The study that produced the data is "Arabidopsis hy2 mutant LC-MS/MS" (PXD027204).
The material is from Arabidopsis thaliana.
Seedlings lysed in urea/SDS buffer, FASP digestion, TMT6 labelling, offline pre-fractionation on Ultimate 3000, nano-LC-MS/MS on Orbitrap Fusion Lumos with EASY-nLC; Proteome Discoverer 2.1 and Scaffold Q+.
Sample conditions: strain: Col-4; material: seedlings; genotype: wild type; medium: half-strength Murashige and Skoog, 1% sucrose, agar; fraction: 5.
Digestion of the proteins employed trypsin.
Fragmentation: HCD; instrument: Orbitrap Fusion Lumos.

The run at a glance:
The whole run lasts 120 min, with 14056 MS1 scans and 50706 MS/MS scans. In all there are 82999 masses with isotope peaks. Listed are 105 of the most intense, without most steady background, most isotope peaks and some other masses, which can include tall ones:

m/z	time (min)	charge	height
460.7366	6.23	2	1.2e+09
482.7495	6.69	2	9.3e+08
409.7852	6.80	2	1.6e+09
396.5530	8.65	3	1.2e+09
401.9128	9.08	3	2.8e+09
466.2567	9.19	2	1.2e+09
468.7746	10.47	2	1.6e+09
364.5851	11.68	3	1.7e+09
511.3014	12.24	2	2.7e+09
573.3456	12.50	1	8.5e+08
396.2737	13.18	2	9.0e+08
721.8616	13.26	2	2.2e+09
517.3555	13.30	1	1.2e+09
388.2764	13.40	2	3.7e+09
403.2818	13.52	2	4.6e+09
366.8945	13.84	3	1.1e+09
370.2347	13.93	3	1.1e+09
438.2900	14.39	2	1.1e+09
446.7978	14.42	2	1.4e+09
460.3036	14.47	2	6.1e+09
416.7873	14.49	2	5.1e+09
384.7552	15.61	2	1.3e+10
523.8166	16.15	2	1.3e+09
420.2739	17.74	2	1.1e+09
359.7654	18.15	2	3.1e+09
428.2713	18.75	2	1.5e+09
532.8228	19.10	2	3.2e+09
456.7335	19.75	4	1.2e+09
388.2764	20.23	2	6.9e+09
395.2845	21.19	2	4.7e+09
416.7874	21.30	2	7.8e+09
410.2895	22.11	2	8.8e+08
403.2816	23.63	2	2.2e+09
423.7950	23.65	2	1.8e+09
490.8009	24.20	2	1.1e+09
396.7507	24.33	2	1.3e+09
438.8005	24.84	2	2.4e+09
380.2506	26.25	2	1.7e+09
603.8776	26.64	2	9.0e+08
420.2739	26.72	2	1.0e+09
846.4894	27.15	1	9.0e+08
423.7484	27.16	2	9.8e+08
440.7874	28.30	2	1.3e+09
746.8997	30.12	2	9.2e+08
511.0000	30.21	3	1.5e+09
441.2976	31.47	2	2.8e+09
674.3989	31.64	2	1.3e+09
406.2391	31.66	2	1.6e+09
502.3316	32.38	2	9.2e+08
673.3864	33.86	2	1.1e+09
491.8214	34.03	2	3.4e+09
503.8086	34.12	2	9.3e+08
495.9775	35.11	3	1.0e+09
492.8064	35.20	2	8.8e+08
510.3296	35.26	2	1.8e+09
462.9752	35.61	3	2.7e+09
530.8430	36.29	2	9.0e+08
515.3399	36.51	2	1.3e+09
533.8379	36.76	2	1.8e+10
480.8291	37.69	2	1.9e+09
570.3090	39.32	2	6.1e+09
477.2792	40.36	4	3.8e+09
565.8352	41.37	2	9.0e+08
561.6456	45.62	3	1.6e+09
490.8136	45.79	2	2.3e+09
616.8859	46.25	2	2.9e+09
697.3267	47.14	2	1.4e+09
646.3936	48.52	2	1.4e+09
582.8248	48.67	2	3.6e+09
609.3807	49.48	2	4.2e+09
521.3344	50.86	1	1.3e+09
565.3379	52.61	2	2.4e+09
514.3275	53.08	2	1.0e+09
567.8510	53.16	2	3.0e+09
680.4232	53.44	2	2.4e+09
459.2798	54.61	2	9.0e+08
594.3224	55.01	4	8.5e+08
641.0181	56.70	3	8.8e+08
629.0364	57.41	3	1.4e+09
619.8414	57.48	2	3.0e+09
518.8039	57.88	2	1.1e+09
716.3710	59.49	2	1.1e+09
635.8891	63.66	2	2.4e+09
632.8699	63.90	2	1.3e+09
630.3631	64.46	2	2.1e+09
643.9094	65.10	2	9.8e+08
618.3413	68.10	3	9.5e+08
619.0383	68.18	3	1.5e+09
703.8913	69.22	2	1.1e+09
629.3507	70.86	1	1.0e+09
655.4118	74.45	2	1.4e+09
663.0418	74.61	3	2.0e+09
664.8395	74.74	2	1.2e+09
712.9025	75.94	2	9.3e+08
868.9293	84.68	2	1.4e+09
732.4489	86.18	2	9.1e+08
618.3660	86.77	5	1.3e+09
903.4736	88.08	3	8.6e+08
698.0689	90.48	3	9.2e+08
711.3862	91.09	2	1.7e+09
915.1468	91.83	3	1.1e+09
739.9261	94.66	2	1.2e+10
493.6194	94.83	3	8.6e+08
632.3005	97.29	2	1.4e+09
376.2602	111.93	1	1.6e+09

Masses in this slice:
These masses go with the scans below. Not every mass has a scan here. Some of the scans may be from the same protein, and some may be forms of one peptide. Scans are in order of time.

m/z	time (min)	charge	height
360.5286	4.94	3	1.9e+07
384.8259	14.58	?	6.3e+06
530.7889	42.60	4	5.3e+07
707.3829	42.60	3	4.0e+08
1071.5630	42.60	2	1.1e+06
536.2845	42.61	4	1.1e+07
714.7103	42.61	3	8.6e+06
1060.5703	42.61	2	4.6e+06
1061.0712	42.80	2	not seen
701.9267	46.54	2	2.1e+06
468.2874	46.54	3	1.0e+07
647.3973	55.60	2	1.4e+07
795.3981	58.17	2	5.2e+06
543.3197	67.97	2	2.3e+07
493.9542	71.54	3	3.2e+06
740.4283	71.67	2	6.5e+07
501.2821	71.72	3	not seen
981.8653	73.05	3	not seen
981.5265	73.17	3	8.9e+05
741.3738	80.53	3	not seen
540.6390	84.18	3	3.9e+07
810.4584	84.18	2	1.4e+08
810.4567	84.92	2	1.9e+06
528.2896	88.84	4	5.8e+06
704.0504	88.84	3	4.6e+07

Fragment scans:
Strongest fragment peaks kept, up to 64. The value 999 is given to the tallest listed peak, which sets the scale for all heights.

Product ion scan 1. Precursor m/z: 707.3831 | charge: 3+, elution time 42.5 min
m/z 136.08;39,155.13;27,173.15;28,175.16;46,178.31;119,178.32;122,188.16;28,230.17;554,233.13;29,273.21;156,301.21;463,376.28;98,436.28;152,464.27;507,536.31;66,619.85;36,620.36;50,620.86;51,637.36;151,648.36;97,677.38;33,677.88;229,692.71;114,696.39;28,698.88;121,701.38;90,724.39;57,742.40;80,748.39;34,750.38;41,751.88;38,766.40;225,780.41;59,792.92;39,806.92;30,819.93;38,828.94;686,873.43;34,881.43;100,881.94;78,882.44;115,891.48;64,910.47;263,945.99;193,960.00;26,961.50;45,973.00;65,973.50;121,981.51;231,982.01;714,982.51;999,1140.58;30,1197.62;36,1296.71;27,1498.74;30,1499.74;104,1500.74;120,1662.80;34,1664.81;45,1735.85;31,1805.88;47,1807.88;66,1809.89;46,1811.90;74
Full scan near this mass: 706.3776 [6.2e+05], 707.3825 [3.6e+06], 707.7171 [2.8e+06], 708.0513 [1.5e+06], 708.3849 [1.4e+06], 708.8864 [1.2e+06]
Peptide candidates:
  [TMT6plex]-AYPYTGK[TMT6plex]DETC[Carbamidomethyl]K[TMT6plex] [99%]
Source protein: Thiol protease aleurain (ALEU, Q8H166)
Annotation: imm. Y 136.08, tag ion 230.17, a1 273.21, b1 301.21, y1 376.28, a2 436.28, b2 464.27, y2 536.31, y6 2+ 619.85, b7 2+ 620.36, b7 2+ iso1 620.86, y3 637.36, y7 2+ 648.36, b8 2+ 677.88, a4 696.39, y8 2+ 698.88, parent-H2O 3+ 701.38, b4 724.39, b9 2+ 742.40, y4-H2O 748.39, y4 766.40, y9 2+ 780.41, b10 2+ 792.92, y10-H2O 2+ 819.93, y10 2+ 828.94, y5 881.43, int(PYTGK[TMT6plex]D) 891.48, y11 2+ 910.47

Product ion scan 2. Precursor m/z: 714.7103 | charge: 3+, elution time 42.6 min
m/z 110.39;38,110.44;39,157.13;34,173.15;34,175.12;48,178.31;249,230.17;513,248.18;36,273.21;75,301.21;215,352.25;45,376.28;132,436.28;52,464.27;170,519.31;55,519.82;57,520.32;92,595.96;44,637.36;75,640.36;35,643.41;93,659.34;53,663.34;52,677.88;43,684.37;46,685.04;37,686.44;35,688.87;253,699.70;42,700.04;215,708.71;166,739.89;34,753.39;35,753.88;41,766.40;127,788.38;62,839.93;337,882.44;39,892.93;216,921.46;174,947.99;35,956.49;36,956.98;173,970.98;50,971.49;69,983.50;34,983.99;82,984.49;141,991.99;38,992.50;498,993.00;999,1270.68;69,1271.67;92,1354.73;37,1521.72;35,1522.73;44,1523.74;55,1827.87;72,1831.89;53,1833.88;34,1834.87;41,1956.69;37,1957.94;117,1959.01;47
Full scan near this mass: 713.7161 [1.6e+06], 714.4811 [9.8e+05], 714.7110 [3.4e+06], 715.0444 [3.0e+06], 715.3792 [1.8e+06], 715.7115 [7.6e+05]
Relative to scan 1, this peptide measures about 21.98 Da heavier. Shared peaks include that scan's b1, b2, b8 2+, y1 and y3. Shifted by that mass, divided by the ion's charge: scan 1's b9 2+ to 753.39, y4 to 788.38, y10 2+ to 839.93, y11 2+ to 921.46.
Peptide candidates:
  [TMT6plex]-AYPYTGK[TMT6plex]DETC[Carbamidomethyl]K[TMT6plex] with a sodium ion in place of a proton (+21.982 Da); the site is not settled [90%]
Source protein: Thiol protease aleurain (ALEU, Q8H166)
Annotation: tag ion 230.17, a1 273.21, b1 301.21, y1 376.28, a2 436.28, b2 464.27, y3 637.36, b8 2+ 677.88, parent-H2O 3+ 708.71, b9 2+ 753.39, b9 2+ iso1 753.88, y4 788.38, y10 2+ 839.93, y11 2+ 921.46, b8 1354.73

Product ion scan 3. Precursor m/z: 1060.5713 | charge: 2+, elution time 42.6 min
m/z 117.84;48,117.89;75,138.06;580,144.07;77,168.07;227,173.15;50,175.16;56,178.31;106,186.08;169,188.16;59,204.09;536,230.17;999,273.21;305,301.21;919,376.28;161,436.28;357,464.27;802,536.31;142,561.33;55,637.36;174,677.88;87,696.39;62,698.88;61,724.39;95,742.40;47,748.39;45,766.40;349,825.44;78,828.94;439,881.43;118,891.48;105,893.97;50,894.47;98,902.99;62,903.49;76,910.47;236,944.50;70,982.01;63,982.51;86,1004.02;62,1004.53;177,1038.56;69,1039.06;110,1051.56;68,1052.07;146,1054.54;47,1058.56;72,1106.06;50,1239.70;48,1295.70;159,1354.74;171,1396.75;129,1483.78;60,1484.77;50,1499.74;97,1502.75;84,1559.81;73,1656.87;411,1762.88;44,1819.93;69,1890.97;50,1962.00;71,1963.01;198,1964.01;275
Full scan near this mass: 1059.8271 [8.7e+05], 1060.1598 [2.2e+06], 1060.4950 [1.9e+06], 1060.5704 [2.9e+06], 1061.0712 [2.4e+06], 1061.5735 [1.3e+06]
Same neutral mass as scan 1, at another charge and at about the same time. Recurring here: scan 1's y1, y2, y3, y4, y5, y8 2+, y10 2+ and y11 2+.
Peptide candidates:
  [TMT6plex]-AYPYTGK[TMT6plex]DETC[Carbamidomethyl]K[TMT6plex] [99%]
Source protein: Thiol protease aleurain (ALEU, Q8H166)
Annotation: tag ion 230.17, a1 273.21, b1 301.21, y1 376.28, a2 436.28, b2 464.27, y2 536.31, b3 561.33, y3 637.36, b8 2+ 677.88, a4 696.39, y8 2+ 698.88, b4 724.39, b9 2+ 742.40, y4-H2O 748.39, y4 766.40, b5 825.44, y10 2+ 828.94, y5 881.43, int(PYTGK[TMT6plex]D) 891.48, y11 2+ 910.47, parent-H2O 2+ 1051.56, parent-NH3 2+ 1052.07, y7 1295.70, b8 1354.74, y8 1396.75, b9 1483.78, y9 1559.81, y10 1656.87, y11 1819.93

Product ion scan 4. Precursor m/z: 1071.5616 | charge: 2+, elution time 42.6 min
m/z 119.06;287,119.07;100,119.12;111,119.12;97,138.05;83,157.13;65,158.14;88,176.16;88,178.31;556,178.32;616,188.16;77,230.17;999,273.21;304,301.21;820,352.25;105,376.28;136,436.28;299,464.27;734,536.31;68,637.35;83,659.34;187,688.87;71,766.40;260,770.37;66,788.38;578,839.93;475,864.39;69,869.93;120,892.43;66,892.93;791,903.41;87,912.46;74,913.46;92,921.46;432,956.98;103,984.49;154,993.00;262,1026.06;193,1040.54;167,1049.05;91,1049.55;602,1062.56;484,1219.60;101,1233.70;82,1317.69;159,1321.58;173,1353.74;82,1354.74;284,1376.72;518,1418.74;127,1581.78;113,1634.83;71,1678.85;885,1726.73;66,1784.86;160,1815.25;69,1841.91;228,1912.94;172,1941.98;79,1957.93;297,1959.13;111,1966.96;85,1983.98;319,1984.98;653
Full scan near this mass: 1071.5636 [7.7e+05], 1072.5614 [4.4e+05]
The same neutral mass as scan 2, in a different charge state and at about the same time. Shared peaks include that scan's b1, b2, b8, y1, y3, y4, y10 2+ and y11 2+.
Peptide candidates:
  [TMT6plex]-AYPYTGK[TMT6plex]DETC[Carbamidomethyl]K[TMT6plex] with a sodium ion in place of a proton (+21.982 Da); the site is not settled [90%]
Source protein: Thiol protease aleurain (ALEU, Q8H166)
Annotation: tag ion 230.17, a1 273.21, b1 301.21, y1 376.28, a2 436.28, b2 464.27, y2 536.31, y3 637.35, y4-H2O 770.37, y4 788.38, y10 2+ 839.93, y5 903.41, y11-H2O 2+ 912.46, y11 2+ 921.46, parent-H2O 2+ 1062.56, y7 1317.69, b8 1354.74, y8 1418.74, y10 1678.85, y11 1841.91

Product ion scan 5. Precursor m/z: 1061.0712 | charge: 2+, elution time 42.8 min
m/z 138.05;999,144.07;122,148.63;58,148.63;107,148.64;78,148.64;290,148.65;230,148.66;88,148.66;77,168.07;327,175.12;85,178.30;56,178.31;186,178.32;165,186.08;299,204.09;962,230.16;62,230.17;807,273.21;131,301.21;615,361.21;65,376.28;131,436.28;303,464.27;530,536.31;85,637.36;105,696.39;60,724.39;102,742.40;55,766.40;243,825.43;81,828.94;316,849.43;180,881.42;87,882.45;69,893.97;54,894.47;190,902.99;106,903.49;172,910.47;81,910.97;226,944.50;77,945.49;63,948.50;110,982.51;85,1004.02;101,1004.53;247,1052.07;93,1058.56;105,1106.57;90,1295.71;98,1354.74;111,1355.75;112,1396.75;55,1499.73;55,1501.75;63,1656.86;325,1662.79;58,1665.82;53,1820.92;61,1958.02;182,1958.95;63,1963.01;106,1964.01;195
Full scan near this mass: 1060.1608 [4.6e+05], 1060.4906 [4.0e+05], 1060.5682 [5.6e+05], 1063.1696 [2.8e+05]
Peptide candidates:
  [TMT6plex]-AYPYTGK[TMT6plex]DETC[Carbamidomethyl]K[TMT6plex] with an M+1 precursor [99%]
Source protein: Thiol protease aleurain (ALEU, Q8H166)
Annotation: tag ion 230.17, a1 273.21, b1 301.21, y1 376.28, a2 436.28, b2 464.27, y2 536.31, y3 637.36, a4 696.39, b4 724.39, b9 2+ 742.40, y4 766.40, b5 825.43, y10 2+ 828.94, y5 881.42, b6 882.45, y11 2+ 910.47, y11 2+ iso1 910.97, parent-NH3 2+ 1052.07, y7 1295.71, b8 1354.74, b8 iso1 1355.75, y8 1396.75, y10 1656.86

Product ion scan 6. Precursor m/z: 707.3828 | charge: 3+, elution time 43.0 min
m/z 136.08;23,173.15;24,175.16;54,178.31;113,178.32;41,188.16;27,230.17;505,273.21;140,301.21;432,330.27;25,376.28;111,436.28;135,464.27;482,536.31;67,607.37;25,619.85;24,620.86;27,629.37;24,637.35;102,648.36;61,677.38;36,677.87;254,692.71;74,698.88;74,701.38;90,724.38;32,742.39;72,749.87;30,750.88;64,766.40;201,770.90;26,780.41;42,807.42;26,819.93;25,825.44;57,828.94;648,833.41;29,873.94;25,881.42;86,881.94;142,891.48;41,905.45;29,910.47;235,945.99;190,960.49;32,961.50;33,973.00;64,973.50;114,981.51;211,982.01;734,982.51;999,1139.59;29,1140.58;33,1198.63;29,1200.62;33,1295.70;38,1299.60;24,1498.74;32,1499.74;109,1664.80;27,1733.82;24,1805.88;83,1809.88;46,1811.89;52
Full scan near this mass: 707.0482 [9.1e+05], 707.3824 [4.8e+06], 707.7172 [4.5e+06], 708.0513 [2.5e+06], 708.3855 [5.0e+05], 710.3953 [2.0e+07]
Same precursor as scan 1. The peaks in common include scan 1's y4, y5, y6 2+, y7 2+, y8 2+, y9 2+, y10 2+ and y11 2+.
Peptide candidates:
  [TMT6plex]-AYPYTGK[TMT6plex]DETC[Carbamidomethyl]K[TMT6plex] [99%]
Source protein: Thiol protease aleurain (ALEU, Q8H166)
Annotation: imm. Y 136.08, tag ion 230.17, a1 273.21, b1 301.21, y1 376.28, a2 436.28, b2 464.27, y2 536.31, y6 2+ 619.85, y3 637.35, y7 2+ 648.36, b8 2+ 677.87, y8 2+ 698.88, parent-H2O 3+ 701.38, b4 724.38, b9 2+ 742.39, y4 766.40, y9 2+ 780.41, b5-H2O 807.42, y10-H2O 2+ 819.93, b5 825.44, y10 2+ 828.94, y5 881.42, int(PYTGK[TMT6plex]D) 891.48, y11 2+ 910.47, y7 1295.70

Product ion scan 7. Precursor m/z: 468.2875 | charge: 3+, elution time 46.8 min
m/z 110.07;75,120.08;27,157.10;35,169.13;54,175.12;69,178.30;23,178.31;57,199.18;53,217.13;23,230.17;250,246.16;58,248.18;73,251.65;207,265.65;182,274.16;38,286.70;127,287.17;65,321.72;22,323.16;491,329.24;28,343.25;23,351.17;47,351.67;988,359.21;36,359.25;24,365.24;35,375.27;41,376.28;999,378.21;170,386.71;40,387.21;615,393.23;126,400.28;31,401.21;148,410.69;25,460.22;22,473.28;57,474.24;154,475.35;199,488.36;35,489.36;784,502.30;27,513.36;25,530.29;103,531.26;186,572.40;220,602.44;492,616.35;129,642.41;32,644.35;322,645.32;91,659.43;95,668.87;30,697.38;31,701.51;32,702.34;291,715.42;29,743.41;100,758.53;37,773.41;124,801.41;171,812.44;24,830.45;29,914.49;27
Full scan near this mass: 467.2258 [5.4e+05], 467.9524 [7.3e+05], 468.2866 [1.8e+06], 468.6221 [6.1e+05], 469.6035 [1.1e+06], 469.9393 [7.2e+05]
Peptide candidates:
  [TMT6plex]-EDGIVSPVK[TMT6plex] with an M+1 precursor [99%]
Source protein: Thiol protease aleurain (ALEU, Q8H166) (or a close relative)
Annotation: tag ion 230.17, y3 2+ 286.70, b1 359.21, y1-NH3 359.25, y1 376.28, b2 474.24, y2 475.35, b3 531.26, y3 572.40, a4 616.35, y4-NH3 642.41, b4 644.35, y4 659.43, a5 715.42, b5 743.41, b6-H2O 812.44, b6 830.45

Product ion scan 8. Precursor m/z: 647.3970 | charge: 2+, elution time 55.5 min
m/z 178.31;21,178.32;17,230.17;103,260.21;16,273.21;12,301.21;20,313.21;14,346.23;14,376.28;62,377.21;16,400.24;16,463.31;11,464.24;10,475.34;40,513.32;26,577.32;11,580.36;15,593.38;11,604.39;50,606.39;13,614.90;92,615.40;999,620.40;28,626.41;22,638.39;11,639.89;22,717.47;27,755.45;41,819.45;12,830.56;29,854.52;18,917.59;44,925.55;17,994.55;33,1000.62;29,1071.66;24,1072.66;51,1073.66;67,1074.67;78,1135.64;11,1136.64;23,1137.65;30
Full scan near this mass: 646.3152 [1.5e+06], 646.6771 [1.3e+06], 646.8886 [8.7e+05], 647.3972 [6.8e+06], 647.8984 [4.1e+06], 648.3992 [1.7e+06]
Peptide candidates:
  [TMT6plex]-M[Oxidation]SLIEVK[TMT6plex] [45%]
  [TMT6plex]-M[Oxidation]SLLEVK[TMT6plex] [45%]
The sequence fits with Ile and with Leu.
Source protein: Peroxidase 69 (PER69, Q96511) (or a close relative)
Annotation, assuming the first: tag ion 230.17, y1 376.28, b1 377.21, b2-CH4SO 400.24, b2 464.24, y2 475.34, b3-CH4SO 513.32, b3 577.32, y3 604.39, parent-CH4SO 2+ 615.40, b4-CH4SO 626.41, parent-H2O 2+ 638.39, y4 717.47, b5-CH4SO 755.45, b5 819.45, y5 830.56, b6-CH4SO 854.52, y6 917.59

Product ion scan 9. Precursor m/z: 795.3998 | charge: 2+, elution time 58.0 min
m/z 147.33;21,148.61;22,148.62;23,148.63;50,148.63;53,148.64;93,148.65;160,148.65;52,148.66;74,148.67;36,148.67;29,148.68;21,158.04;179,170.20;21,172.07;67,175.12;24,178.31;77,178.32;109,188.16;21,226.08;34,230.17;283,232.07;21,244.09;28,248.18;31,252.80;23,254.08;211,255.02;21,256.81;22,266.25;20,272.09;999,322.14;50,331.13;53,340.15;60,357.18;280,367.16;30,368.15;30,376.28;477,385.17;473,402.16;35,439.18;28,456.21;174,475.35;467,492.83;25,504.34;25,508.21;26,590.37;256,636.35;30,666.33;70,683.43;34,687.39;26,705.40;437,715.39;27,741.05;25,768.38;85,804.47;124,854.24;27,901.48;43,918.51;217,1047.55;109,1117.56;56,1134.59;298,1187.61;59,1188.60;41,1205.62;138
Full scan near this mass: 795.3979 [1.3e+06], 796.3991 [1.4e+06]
Peptide candidates: unidentified

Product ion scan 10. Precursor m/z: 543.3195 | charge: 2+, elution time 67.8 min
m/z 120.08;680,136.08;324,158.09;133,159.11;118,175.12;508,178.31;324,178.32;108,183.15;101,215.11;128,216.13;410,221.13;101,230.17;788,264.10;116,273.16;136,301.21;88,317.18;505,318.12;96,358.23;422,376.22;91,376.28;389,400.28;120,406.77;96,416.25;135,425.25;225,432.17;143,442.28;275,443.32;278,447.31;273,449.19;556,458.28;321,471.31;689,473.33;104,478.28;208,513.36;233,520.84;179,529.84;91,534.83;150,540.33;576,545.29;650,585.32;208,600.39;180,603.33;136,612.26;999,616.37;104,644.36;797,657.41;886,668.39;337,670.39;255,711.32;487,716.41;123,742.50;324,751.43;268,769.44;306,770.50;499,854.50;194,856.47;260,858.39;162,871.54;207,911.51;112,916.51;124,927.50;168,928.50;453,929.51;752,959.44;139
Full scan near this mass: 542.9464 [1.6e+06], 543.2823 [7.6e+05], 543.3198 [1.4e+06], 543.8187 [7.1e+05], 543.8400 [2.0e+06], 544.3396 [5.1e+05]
Peptide candidates:
  [TMT6plex]-WEVPLGR [95%]
Source protein: Peroxidase 69 (PER69, Q96511) (or a close relative)
Annotation: y1-NH3 158.09, y1 175.12, y2-NH3 215.11, tag ion 230.17, b1 416.25, y4-NH3 425.25, y4 442.28, b2 545.29, a3 616.37, b3 644.36, y6 670.39, b5 854.50

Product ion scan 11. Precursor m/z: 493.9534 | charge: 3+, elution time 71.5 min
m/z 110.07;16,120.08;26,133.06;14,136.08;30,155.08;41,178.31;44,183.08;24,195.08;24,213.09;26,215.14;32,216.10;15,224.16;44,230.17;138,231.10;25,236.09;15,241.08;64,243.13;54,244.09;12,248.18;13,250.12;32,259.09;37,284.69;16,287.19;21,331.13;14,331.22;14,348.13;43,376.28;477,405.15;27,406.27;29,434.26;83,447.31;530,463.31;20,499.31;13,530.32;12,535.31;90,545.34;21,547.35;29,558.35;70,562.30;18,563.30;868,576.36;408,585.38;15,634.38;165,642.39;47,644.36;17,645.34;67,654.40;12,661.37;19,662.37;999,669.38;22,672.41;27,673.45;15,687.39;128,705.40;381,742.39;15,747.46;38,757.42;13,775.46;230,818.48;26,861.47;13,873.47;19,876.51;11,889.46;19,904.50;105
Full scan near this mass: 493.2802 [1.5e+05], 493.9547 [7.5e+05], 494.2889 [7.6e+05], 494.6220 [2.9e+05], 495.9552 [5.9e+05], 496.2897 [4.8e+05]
Peptide candidates:
  [TMT6plex]-GFEVIEEAK[TMT6plex] [99%]
Source protein: Peroxidase 69 (PER69, Q96511)
Annotation: imm. F 120.08, int(IE-CO) 215.14, y2 2+ 224.16, tag ion 230.17, int(EE-CO) 231.10, int(EE-H2O) 241.08, int(IE) 243.13, int(EE) 259.09, b1 287.19, y1 376.28, a2 406.27, b2 434.26, y2 447.31, a3 535.31, y3-H2O 558.35, b3 563.30, y3 576.36, a4 634.38, b4-H2O 644.36, b4 662.37, y4-H2O 687.39, y4 705.40, a5 747.46, b5 775.46, y5 818.48, a6 876.51, b6 904.50

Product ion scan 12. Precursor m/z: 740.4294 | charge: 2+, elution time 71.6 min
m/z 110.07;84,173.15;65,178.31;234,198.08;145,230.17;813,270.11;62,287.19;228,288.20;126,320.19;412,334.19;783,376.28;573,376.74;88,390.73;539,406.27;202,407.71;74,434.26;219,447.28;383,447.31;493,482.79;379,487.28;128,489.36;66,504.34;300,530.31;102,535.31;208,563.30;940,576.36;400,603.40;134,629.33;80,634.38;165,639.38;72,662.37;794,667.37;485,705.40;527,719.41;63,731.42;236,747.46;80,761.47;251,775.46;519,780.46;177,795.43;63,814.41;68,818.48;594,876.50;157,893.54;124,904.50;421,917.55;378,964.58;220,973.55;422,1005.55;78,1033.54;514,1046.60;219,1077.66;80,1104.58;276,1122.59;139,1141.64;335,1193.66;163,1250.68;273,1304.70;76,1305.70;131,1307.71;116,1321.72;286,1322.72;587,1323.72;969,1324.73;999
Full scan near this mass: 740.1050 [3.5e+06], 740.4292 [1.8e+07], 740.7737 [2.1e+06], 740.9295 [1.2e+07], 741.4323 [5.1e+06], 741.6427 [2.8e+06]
The same neutral mass as scan 11, in a different charge state and at about the same time. Shared peaks include that scan's b4, b5, b6, y1, y2, y3, y4 and y5.
Peptide candidates:
  [TMT6plex]-GFEVIEEAK[TMT6plex] [99%]
Source protein: Peroxidase 69 (PER69, Q96511)
Annotation: tag ion 230.17, b1 287.19, y1 376.28, a2 406.27, b2 434.26, y2 447.31, a3 535.31, b3 563.30, y3 576.36, a4 634.38, b4 662.37, y4 705.40, parent-H2O 2+ 731.42, a5 747.46, b5 775.46, y5 818.48, a6 876.50, b6 904.50, y6 917.55, a7 1005.55, b7 1033.54, y7 1046.60, b8 1104.58, y8 1193.66

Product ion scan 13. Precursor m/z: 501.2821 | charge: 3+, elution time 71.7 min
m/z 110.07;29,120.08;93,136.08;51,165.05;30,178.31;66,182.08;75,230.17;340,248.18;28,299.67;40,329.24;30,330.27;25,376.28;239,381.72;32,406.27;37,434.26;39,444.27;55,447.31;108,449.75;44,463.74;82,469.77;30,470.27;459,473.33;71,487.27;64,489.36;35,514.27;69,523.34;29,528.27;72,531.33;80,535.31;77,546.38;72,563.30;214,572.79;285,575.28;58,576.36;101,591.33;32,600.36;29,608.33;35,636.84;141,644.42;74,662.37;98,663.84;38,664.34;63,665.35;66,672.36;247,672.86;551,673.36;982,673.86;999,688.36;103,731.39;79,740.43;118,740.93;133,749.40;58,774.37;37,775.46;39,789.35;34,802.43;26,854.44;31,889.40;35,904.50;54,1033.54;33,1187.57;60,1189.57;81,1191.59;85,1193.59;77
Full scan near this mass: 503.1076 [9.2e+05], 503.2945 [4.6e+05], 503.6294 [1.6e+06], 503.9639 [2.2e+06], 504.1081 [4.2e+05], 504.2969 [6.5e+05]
Against scan 12, the neutral mass is about 21.98 Da heavier. Recurring here: that scan's b2, b3, b4, b5, y1, y2 and y3.
Peptide candidates:
  [TMT6plex]-GFEVIEEAK[TMT6plex], carrying a sodium ion in place of a proton (+21.982 Da) at an undetermined site [90%]
Source protein: Peroxidase 69 (PER69, Q96511)
Annotation: imm. F 120.08, tag ion 230.17, y1 376.28, a2 406.27, b2 434.26, y2 447.31, y6 2+ 470.27, a3 535.31, b3 563.30, y3 576.36, y8 2+ 608.33, b4 662.37, b5 775.46

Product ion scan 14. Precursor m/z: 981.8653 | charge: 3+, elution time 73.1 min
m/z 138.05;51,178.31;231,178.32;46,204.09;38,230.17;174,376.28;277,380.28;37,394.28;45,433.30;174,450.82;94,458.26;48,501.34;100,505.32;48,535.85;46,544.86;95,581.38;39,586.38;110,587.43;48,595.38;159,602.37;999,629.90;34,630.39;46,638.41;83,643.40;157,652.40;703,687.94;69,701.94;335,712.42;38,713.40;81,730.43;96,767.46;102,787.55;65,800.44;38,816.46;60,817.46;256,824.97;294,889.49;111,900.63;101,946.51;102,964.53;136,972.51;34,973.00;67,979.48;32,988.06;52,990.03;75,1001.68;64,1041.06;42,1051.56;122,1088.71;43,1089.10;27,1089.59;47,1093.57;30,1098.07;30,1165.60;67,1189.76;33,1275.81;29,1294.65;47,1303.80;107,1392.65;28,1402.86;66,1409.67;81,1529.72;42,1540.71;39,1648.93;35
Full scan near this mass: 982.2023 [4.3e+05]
Peptide candidates:
  [TMT6plex]-K[TMT6plex]TVLTSTNVMDENSFSQPEK[TMT6plex] with an M+1 precursor [99%]
Source protein: Alpha-L-arabinofuranosidase 1 (ASD1, Q9SG80)
Annotation: tag ion 230.17, y1 376.28, b3 2+ 394.28, b4 2+ 450.82, b5 2+ 501.34, y2 505.32, b6-H2O 2+ 535.85, b6 2+ 544.86, b7-H2O 2+ 586.38, b1 587.43, b7 2+ 595.38, y3 602.37, b8-H2O 2+ 643.40, b8 2+ 652.40, b9 2+ 701.94, y4-H2O 712.42, y4-NH3 713.40, y4 730.43, b10 2+ 767.46, b3 787.55, y5-NH3 800.44, b11-NH3 2+ 816.46, y5 817.46, b11 2+ 824.97, b12 2+ 889.49, b4 900.63, b13 2+ 946.51, y6 964.53, b14 2+ 990.03, b5 1001.68, y7 1051.56, b6 1088.71, b16-H2O 2+ 1098.07, y8 1165.60, b7 1189.76, a8 1275.81, y9 1294.65, b8 1303.80, y10-NH3 1392.65, b9 1402.86, y10 1409.67, y11 1540.71, b11 1648.93

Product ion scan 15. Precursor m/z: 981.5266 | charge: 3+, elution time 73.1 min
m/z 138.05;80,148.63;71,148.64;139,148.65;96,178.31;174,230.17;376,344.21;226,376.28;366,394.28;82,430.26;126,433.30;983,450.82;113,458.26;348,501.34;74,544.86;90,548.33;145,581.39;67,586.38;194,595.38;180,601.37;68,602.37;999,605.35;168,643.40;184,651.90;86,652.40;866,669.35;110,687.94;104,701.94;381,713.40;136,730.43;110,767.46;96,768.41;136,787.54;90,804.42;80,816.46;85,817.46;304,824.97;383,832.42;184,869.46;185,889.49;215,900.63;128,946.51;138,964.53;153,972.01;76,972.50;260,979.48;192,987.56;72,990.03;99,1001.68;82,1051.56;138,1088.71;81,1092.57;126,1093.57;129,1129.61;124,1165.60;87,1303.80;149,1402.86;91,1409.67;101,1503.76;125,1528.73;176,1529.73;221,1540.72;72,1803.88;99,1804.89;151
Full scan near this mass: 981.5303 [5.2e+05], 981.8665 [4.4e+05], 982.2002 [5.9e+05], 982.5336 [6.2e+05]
Peptide candidates:
  [TMT6plex]-K[TMT6plex]TVLTSTNVMDENSFSQPEK[TMT6plex] [90%]
Source protein: Alpha-L-arabinofuranosidase 1 (ASD1, Q9SG80)
Annotation: tag ion 230.17, y1 376.28, b3 2+ 394.28, b4 2+ 450.82, b5 2+ 501.34, b6 2+ 544.86, b7-H2O 2+ 586.38, b7 2+ 595.38, y3 602.37, b8-H2O 2+ 643.40, b8 2+ 652.40, b9 2+ 701.94, y4-NH3 713.40, y4 730.43, b10 2+ 767.46, b3 787.54, b11-NH3 2+ 816.46, y5 817.46, b11 2+ 824.97, b12 2+ 889.49, b4 900.63, b13 2+ 946.51, y6 964.53, b14 2+ 990.03, b5 1001.68, y7 1051.56, b6 1088.71, y8 1165.60, b8 1303.80, b9 1402.86, y10 1409.67, y11 1540.72

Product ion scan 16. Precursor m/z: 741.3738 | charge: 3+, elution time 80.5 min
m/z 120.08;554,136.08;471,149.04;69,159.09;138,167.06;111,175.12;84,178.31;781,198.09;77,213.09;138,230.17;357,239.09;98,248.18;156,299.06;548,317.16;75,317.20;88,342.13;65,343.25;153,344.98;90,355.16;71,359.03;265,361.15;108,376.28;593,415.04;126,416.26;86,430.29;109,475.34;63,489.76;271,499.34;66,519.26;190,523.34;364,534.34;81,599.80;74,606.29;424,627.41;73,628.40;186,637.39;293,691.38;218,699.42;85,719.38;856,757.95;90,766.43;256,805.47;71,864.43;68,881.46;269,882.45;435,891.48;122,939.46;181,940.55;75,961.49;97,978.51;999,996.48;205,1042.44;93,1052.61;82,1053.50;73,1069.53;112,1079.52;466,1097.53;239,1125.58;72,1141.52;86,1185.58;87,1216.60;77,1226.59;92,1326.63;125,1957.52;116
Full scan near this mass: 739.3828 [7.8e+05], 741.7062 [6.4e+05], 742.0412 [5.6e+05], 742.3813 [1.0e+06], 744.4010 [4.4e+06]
Peptide candidates:
  [TMT6plex]-SSDSIYGGTFPDENFK[TMT6plex] [99%]
Source protein: Peptidyl-prolyl cis-trans isomerase CYP21-1 (CYP21-1, O49605)
Annotation: imm. F 120.08, imm. Y 136.08, int(PD) 213.09, tag ion 230.17, b1 317.20, int(PDE) 342.13, y1 376.28, y6 2+ 489.76, b3 519.26, y2 523.34, b4 606.29, y3 637.39, a5 691.38, b5 719.38, y4 766.43, b6-H2O 864.43, y5 881.46, b6 882.45, b7 939.46, y6-NH3 961.49, y6 978.51, b8 996.48, a9 1069.53, b9-H2O 1079.52, b9 1097.53, y7 1125.58, b10-H2O 1226.59

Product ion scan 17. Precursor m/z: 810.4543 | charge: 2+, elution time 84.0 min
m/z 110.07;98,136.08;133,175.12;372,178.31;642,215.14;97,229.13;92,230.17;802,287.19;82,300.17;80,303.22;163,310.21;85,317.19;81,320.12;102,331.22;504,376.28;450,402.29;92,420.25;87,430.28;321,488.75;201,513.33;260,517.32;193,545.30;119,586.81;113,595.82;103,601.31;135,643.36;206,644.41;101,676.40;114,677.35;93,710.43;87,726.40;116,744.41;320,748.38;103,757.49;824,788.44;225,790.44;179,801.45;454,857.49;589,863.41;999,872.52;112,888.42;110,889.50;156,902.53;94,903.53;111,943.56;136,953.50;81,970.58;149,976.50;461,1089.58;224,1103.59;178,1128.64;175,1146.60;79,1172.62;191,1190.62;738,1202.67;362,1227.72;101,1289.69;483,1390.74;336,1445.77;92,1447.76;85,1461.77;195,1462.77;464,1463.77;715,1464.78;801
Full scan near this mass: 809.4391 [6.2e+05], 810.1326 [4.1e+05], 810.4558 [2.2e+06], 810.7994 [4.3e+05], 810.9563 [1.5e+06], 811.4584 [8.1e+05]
Peptide candidates:
  [TMT6plex]-TVSC[Carbamidomethyl]ADILTLAAR [60%]
  [TMT6plex]-TVSC[Carbamidomethyl]ADIIALTAR [40%]
The fragments do not clearly separate these candidates.
Source protein: Peroxidase 69 (PER69, Q96511) (or a close relative), if the peptide is right
Annotation, assuming the first: y1 175.12, int(LT) 215.14, y2-NH3 229.13, tag ion 230.17, y3-NH3 300.17, a1 303.22, y3 317.19, b1 331.22, a2 402.29, b2 430.28, b3 517.32, y11 2+ 595.82, y6 644.41, b4 677.35, b5 748.38, y7 757.49, parent-H2O 2+ 801.45, b6 863.41, y8 872.52, y9 943.56, b7 976.50, b8 1089.58, y10 1103.59, b9-H2O 1172.62, b9 1190.62, y12 1289.69

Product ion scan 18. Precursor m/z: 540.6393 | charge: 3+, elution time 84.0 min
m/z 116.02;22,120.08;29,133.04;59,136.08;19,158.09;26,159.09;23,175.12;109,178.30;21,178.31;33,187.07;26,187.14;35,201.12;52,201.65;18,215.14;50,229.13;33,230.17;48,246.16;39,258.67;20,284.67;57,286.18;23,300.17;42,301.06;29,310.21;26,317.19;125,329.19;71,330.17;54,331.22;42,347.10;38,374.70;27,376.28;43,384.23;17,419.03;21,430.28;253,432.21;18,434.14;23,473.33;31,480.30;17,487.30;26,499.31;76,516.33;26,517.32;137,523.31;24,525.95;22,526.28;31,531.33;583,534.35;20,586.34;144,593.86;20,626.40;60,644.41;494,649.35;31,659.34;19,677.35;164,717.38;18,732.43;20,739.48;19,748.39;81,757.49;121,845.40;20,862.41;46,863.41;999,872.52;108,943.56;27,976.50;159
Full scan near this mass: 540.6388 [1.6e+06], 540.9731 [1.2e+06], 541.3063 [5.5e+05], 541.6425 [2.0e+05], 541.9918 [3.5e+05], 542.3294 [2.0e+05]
Peptide candidates:
  [TMT6plex]-TVSC[Carbamidomethyl]ADILTLAAR [95%]
Source protein: Peroxidase 69 (PER69, Q96511) (or a close relative)
Annotation: imm. C(cam) 133.04, y1-NH3 158.09, y1 175.12, int(AD) 187.07, int(LT-CO) 187.14, int(LT) 215.14, y2-NH3 229.13, tag ion 230.17, y2 246.16, int(TLA) 286.18, y3-NH3 300.17, y3 317.19, b1 331.22, int(C[Carbamidomethyl]AD) 347.10, b2 430.28, int(SC[Carbamidomethyl]AD) 434.14, b3-H2O 499.31, b3 517.32, y5 531.33, y6-H2O 626.40, y6 644.41, a4 649.35, b4-H2O 659.34, b4 677.35, y7-H2O 739.48, b5 748.39, y7 757.49, b6-H2O 845.40, b6 863.41, y8 872.52, y9 943.56, b7 976.50

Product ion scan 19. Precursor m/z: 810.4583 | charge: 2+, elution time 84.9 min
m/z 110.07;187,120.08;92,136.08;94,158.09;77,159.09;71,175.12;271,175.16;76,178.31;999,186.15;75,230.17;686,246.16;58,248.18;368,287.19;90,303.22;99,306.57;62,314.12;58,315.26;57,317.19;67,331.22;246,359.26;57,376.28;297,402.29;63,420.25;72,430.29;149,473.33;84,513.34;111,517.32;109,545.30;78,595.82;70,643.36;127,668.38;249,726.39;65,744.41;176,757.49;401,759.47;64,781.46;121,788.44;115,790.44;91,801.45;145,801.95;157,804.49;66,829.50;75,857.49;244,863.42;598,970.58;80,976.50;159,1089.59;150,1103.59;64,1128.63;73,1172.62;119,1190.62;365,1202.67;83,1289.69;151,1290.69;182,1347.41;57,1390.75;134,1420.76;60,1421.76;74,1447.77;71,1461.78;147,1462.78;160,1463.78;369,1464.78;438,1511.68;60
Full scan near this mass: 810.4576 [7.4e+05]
Peptide candidates:
  [TMT6plex]-TVSC[Carbamidomethyl]ADIIALTAR [45%]
  [TMT6plex]-TVSC[Carbamidomethyl]ADILTLAAR [30%]
The fragments do not clearly separate these candidates.
Source protein: Peroxidase 30 (PER30, Q9LSY7), if the peptide is right
Annotation, assuming the first: y1-NH3 158.09, y1 175.12, tag ion 230.17, y2 246.16, a1 303.22, b1 331.22, a2 402.29, b2 430.29, b3 517.32, y11 2+ 595.82, y7 757.49, parent-H2O 2+ 801.45, parent-NH3 2+ 801.95, b6 863.42, b7 976.50, b8 1089.59, y10 1103.59, y11-H2O 1172.62, y11 1190.62, y12 1289.69, y12 iso1 1290.69

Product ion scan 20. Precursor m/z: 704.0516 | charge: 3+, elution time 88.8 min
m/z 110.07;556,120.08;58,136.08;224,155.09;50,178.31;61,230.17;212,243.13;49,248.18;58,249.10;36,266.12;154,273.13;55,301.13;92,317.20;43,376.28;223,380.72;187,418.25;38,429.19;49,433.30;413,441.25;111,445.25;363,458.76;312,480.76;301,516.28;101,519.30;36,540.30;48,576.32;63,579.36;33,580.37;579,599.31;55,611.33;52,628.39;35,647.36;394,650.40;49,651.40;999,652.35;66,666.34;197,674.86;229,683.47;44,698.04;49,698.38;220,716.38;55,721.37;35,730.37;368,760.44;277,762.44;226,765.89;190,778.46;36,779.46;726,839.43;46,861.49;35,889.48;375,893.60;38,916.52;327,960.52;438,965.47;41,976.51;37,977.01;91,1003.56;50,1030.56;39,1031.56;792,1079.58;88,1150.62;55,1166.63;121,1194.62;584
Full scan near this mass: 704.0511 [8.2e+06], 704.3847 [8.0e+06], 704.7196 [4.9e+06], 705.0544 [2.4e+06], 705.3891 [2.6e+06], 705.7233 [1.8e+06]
Peptide candidates:
  [TMT6plex]-STTGALEAAYHQAFGK[TMT6plex] [99%]
Source protein: Thiol protease aleurain (ALEU, Q8H166) (or a close relative)
Annotation: imm. H 110.07, imm. F 120.08, imm. Y 136.08, tag ion 230.17, int(LE) 243.13, int(HQ) 266.12, int(YH-CO) 273.13, int(YH) 301.13, b1 317.20, y1 376.28, b2 418.25, int(YHQ) 429.19, y2 433.30, y6 2+ 458.76, b3 519.30, y7 2+ 540.30, b4 576.32, y3 580.37, y9 2+ 611.33, b5 647.36, y4 651.40, b11 2+ 666.34, parent-H2O 3+ 698.04, parent-NH3 3+ 698.38, b12-H2O 2+ 721.37, b12 2+ 730.37, b6 760.44, y5-NH3 762.44, b13 2+ 765.89, y5 779.46, b14 2+ 839.43, a7 861.49, b7 889.48, y6 916.52, b8 960.52, a9 1003.56, b9 1031.56, y7 1079.58, y8 1150.62, a10 1166.63, b10 1194.62

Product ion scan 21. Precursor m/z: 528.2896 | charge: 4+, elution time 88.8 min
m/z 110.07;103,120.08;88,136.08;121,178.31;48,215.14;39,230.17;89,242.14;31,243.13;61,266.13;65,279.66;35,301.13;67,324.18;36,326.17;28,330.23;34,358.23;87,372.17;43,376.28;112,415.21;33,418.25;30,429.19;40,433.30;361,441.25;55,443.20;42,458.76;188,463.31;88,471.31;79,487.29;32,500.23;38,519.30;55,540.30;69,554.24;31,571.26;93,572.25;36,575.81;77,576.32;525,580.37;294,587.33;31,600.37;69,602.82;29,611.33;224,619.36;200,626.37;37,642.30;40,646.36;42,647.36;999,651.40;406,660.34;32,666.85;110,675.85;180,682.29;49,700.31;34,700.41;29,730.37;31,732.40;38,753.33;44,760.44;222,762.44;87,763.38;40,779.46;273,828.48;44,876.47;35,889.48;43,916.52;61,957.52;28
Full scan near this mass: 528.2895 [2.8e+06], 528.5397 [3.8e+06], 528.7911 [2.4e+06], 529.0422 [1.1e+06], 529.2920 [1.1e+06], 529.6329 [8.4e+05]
The same neutral mass as scan 20, at another charge and at about the same time. Recurring here: scan 20's y2, y3, y4, y5, y6, y6 2+, y7 2+ and y9 2+.
Peptide candidates:
  [TMT6plex]-STTGALEAAYHQAFGK[TMT6plex] [99%]
Source protein: Thiol protease aleurain (ALEU, Q8H166) (or a close relative)
Annotation: imm. H 110.07, imm. F 120.08, imm. Y 136.08, int(LE-CO) 215.14, tag ion 230.17, int(LE) 243.13, int(HQ) 266.13, int(YH) 301.13, int(AYH) 372.17, y1 376.28, b2 418.25, int(YHQ) 429.19, y2 433.30, int(AAYH) 443.20, y6 2+ 458.76, int(AYHQ) 500.23, b3 519.30, y7 2+ 540.30, y8 2+ 575.81, b4 576.32, y3 580.37, y9-NH3 2+ 602.82, y9 2+ 611.33, a5 619.36, b5 647.36, y4 651.40, y10-H2O 2+ 666.85, y10 2+ 675.85, b12 2+ 730.37, y11 2+ 732.40, b6 760.44, y5-NH3 762.44, y5 779.46, b7 889.48, y6 916.52

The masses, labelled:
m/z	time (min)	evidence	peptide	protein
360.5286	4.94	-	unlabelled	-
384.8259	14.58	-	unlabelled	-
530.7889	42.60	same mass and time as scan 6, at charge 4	[TMT6plex]-AYPYTGK[TMT6plex]DETC[Carbamidomethyl]K[TMT6plex]	ALEU
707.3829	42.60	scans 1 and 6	[TMT6plex]-AYPYTGK[TMT6plex]DETC[Carbamidomethyl]K[TMT6plex]	ALEU
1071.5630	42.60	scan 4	[TMT6plex]-AYPYTGK[TMT6plex]DETC[Carbamidomethyl]K[TMT6plex] with a sodium ion in place of a proton (+21.982 Da); the site is not settled	ALEU
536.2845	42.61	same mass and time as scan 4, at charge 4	[TMT6plex]-AYPYTGK[TMT6plex]DETC[Carbamidomethyl]K[TMT6plex] with a sodium ion in place of a proton (+21.982 Da) (unlocalised)	ALEU
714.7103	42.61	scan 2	[TMT6plex]-AYPYTGK[TMT6plex]DETC[Carbamidomethyl]K[TMT6plex] with a sodium ion in place of a proton (+21.982 Da) (unlocalised)	ALEU
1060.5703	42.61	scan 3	[TMT6plex]-AYPYTGK[TMT6plex]DETC[Carbamidomethyl]K[TMT6plex]	ALEU
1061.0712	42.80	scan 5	[TMT6plex]-AYPYTGK[TMT6plex]DETC[Carbamidomethyl]K[TMT6plex] with an M+1 precursor	ALEU
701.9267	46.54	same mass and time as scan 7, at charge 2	[TMT6plex]-EDGIVSPVK[TMT6plex] with an M+1 precursor	ALEU (or a close relative)
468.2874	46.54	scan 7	[TMT6plex]-EDGIVSPVK[TMT6plex] with an M+1 precursor	ALEU (or a close relative)
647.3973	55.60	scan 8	[TMT6plex]-M[Oxidation]SLIEVK[TMT6plex] (I or L uncertain)	PER69 (or a close relative)
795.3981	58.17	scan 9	unlabelled	-
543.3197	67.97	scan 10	[TMT6plex]-WEVPLGR	PER69 (or a close relative)
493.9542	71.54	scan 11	[TMT6plex]-GFEVIEEAK[TMT6plex]	PER69
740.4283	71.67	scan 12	[TMT6plex]-GFEVIEEAK[TMT6plex]	PER69
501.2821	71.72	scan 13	[TMT6plex]-GFEVIEEAK[TMT6plex] and a sodium ion in place of a proton (+21.982 Da), position not fixed by the fragments	PER69
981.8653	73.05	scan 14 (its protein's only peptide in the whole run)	[TMT6plex]-K[TMT6plex]TVLTSTNVMDENSFSQPEK[TMT6plex] with an M+1 precursor	ASD1 (rests on one peptide)
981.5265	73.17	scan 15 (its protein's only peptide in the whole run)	[TMT6plex]-K[TMT6plex]TVLTSTNVMDENSFSQPEK[TMT6plex]	ASD1 (rests on one peptide)
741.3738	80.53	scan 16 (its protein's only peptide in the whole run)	[TMT6plex]-SSDSIYGGTFPDENFK[TMT6plex]	CYP21-1 (rests on one peptide)
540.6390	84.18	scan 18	[TMT6plex]-TVSC[Carbamidomethyl]ADILTLAAR	PER69 (or a close relative)
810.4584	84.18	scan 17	[TMT6plex]-TVSC[Carbamidomethyl]ADILTLAAR (uncertain)	PER69 (or a close relative), if the peptide is right
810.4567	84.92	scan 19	[TMT6plex]-TVSC[Carbamidomethyl]ADIIALTAR (only a guess)	PER30, if the peptide is right
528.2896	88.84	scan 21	[TMT6plex]-STTGALEAAYHQAFGK[TMT6plex]	ALEU (or a close relative)
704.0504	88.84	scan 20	[TMT6plex]-STTGALEAAYHQAFGK[TMT6plex]	ALEU (or a close relative)

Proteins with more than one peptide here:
- Scans 1, 2, 3, 4, 5, 6, 7, 20 and 21: 3 peptides of Thiol protease aleurain (ALEU, Q8H166). These scans cover residues 149-157, 169-184 and 228-239 of its 358 residues. 2 of the peptides could also come from a close relative.
- Scans 8, 10, 11, 12, 13 and 18: 4 peptides of Peroxidase 69 (PER69, Q96511). These scans cover residues 107-115, 125-137, 148-154 and 310-316 of its 331 residues. 3 of the peptides could also come from a close relative. Scan 17 may belong here too.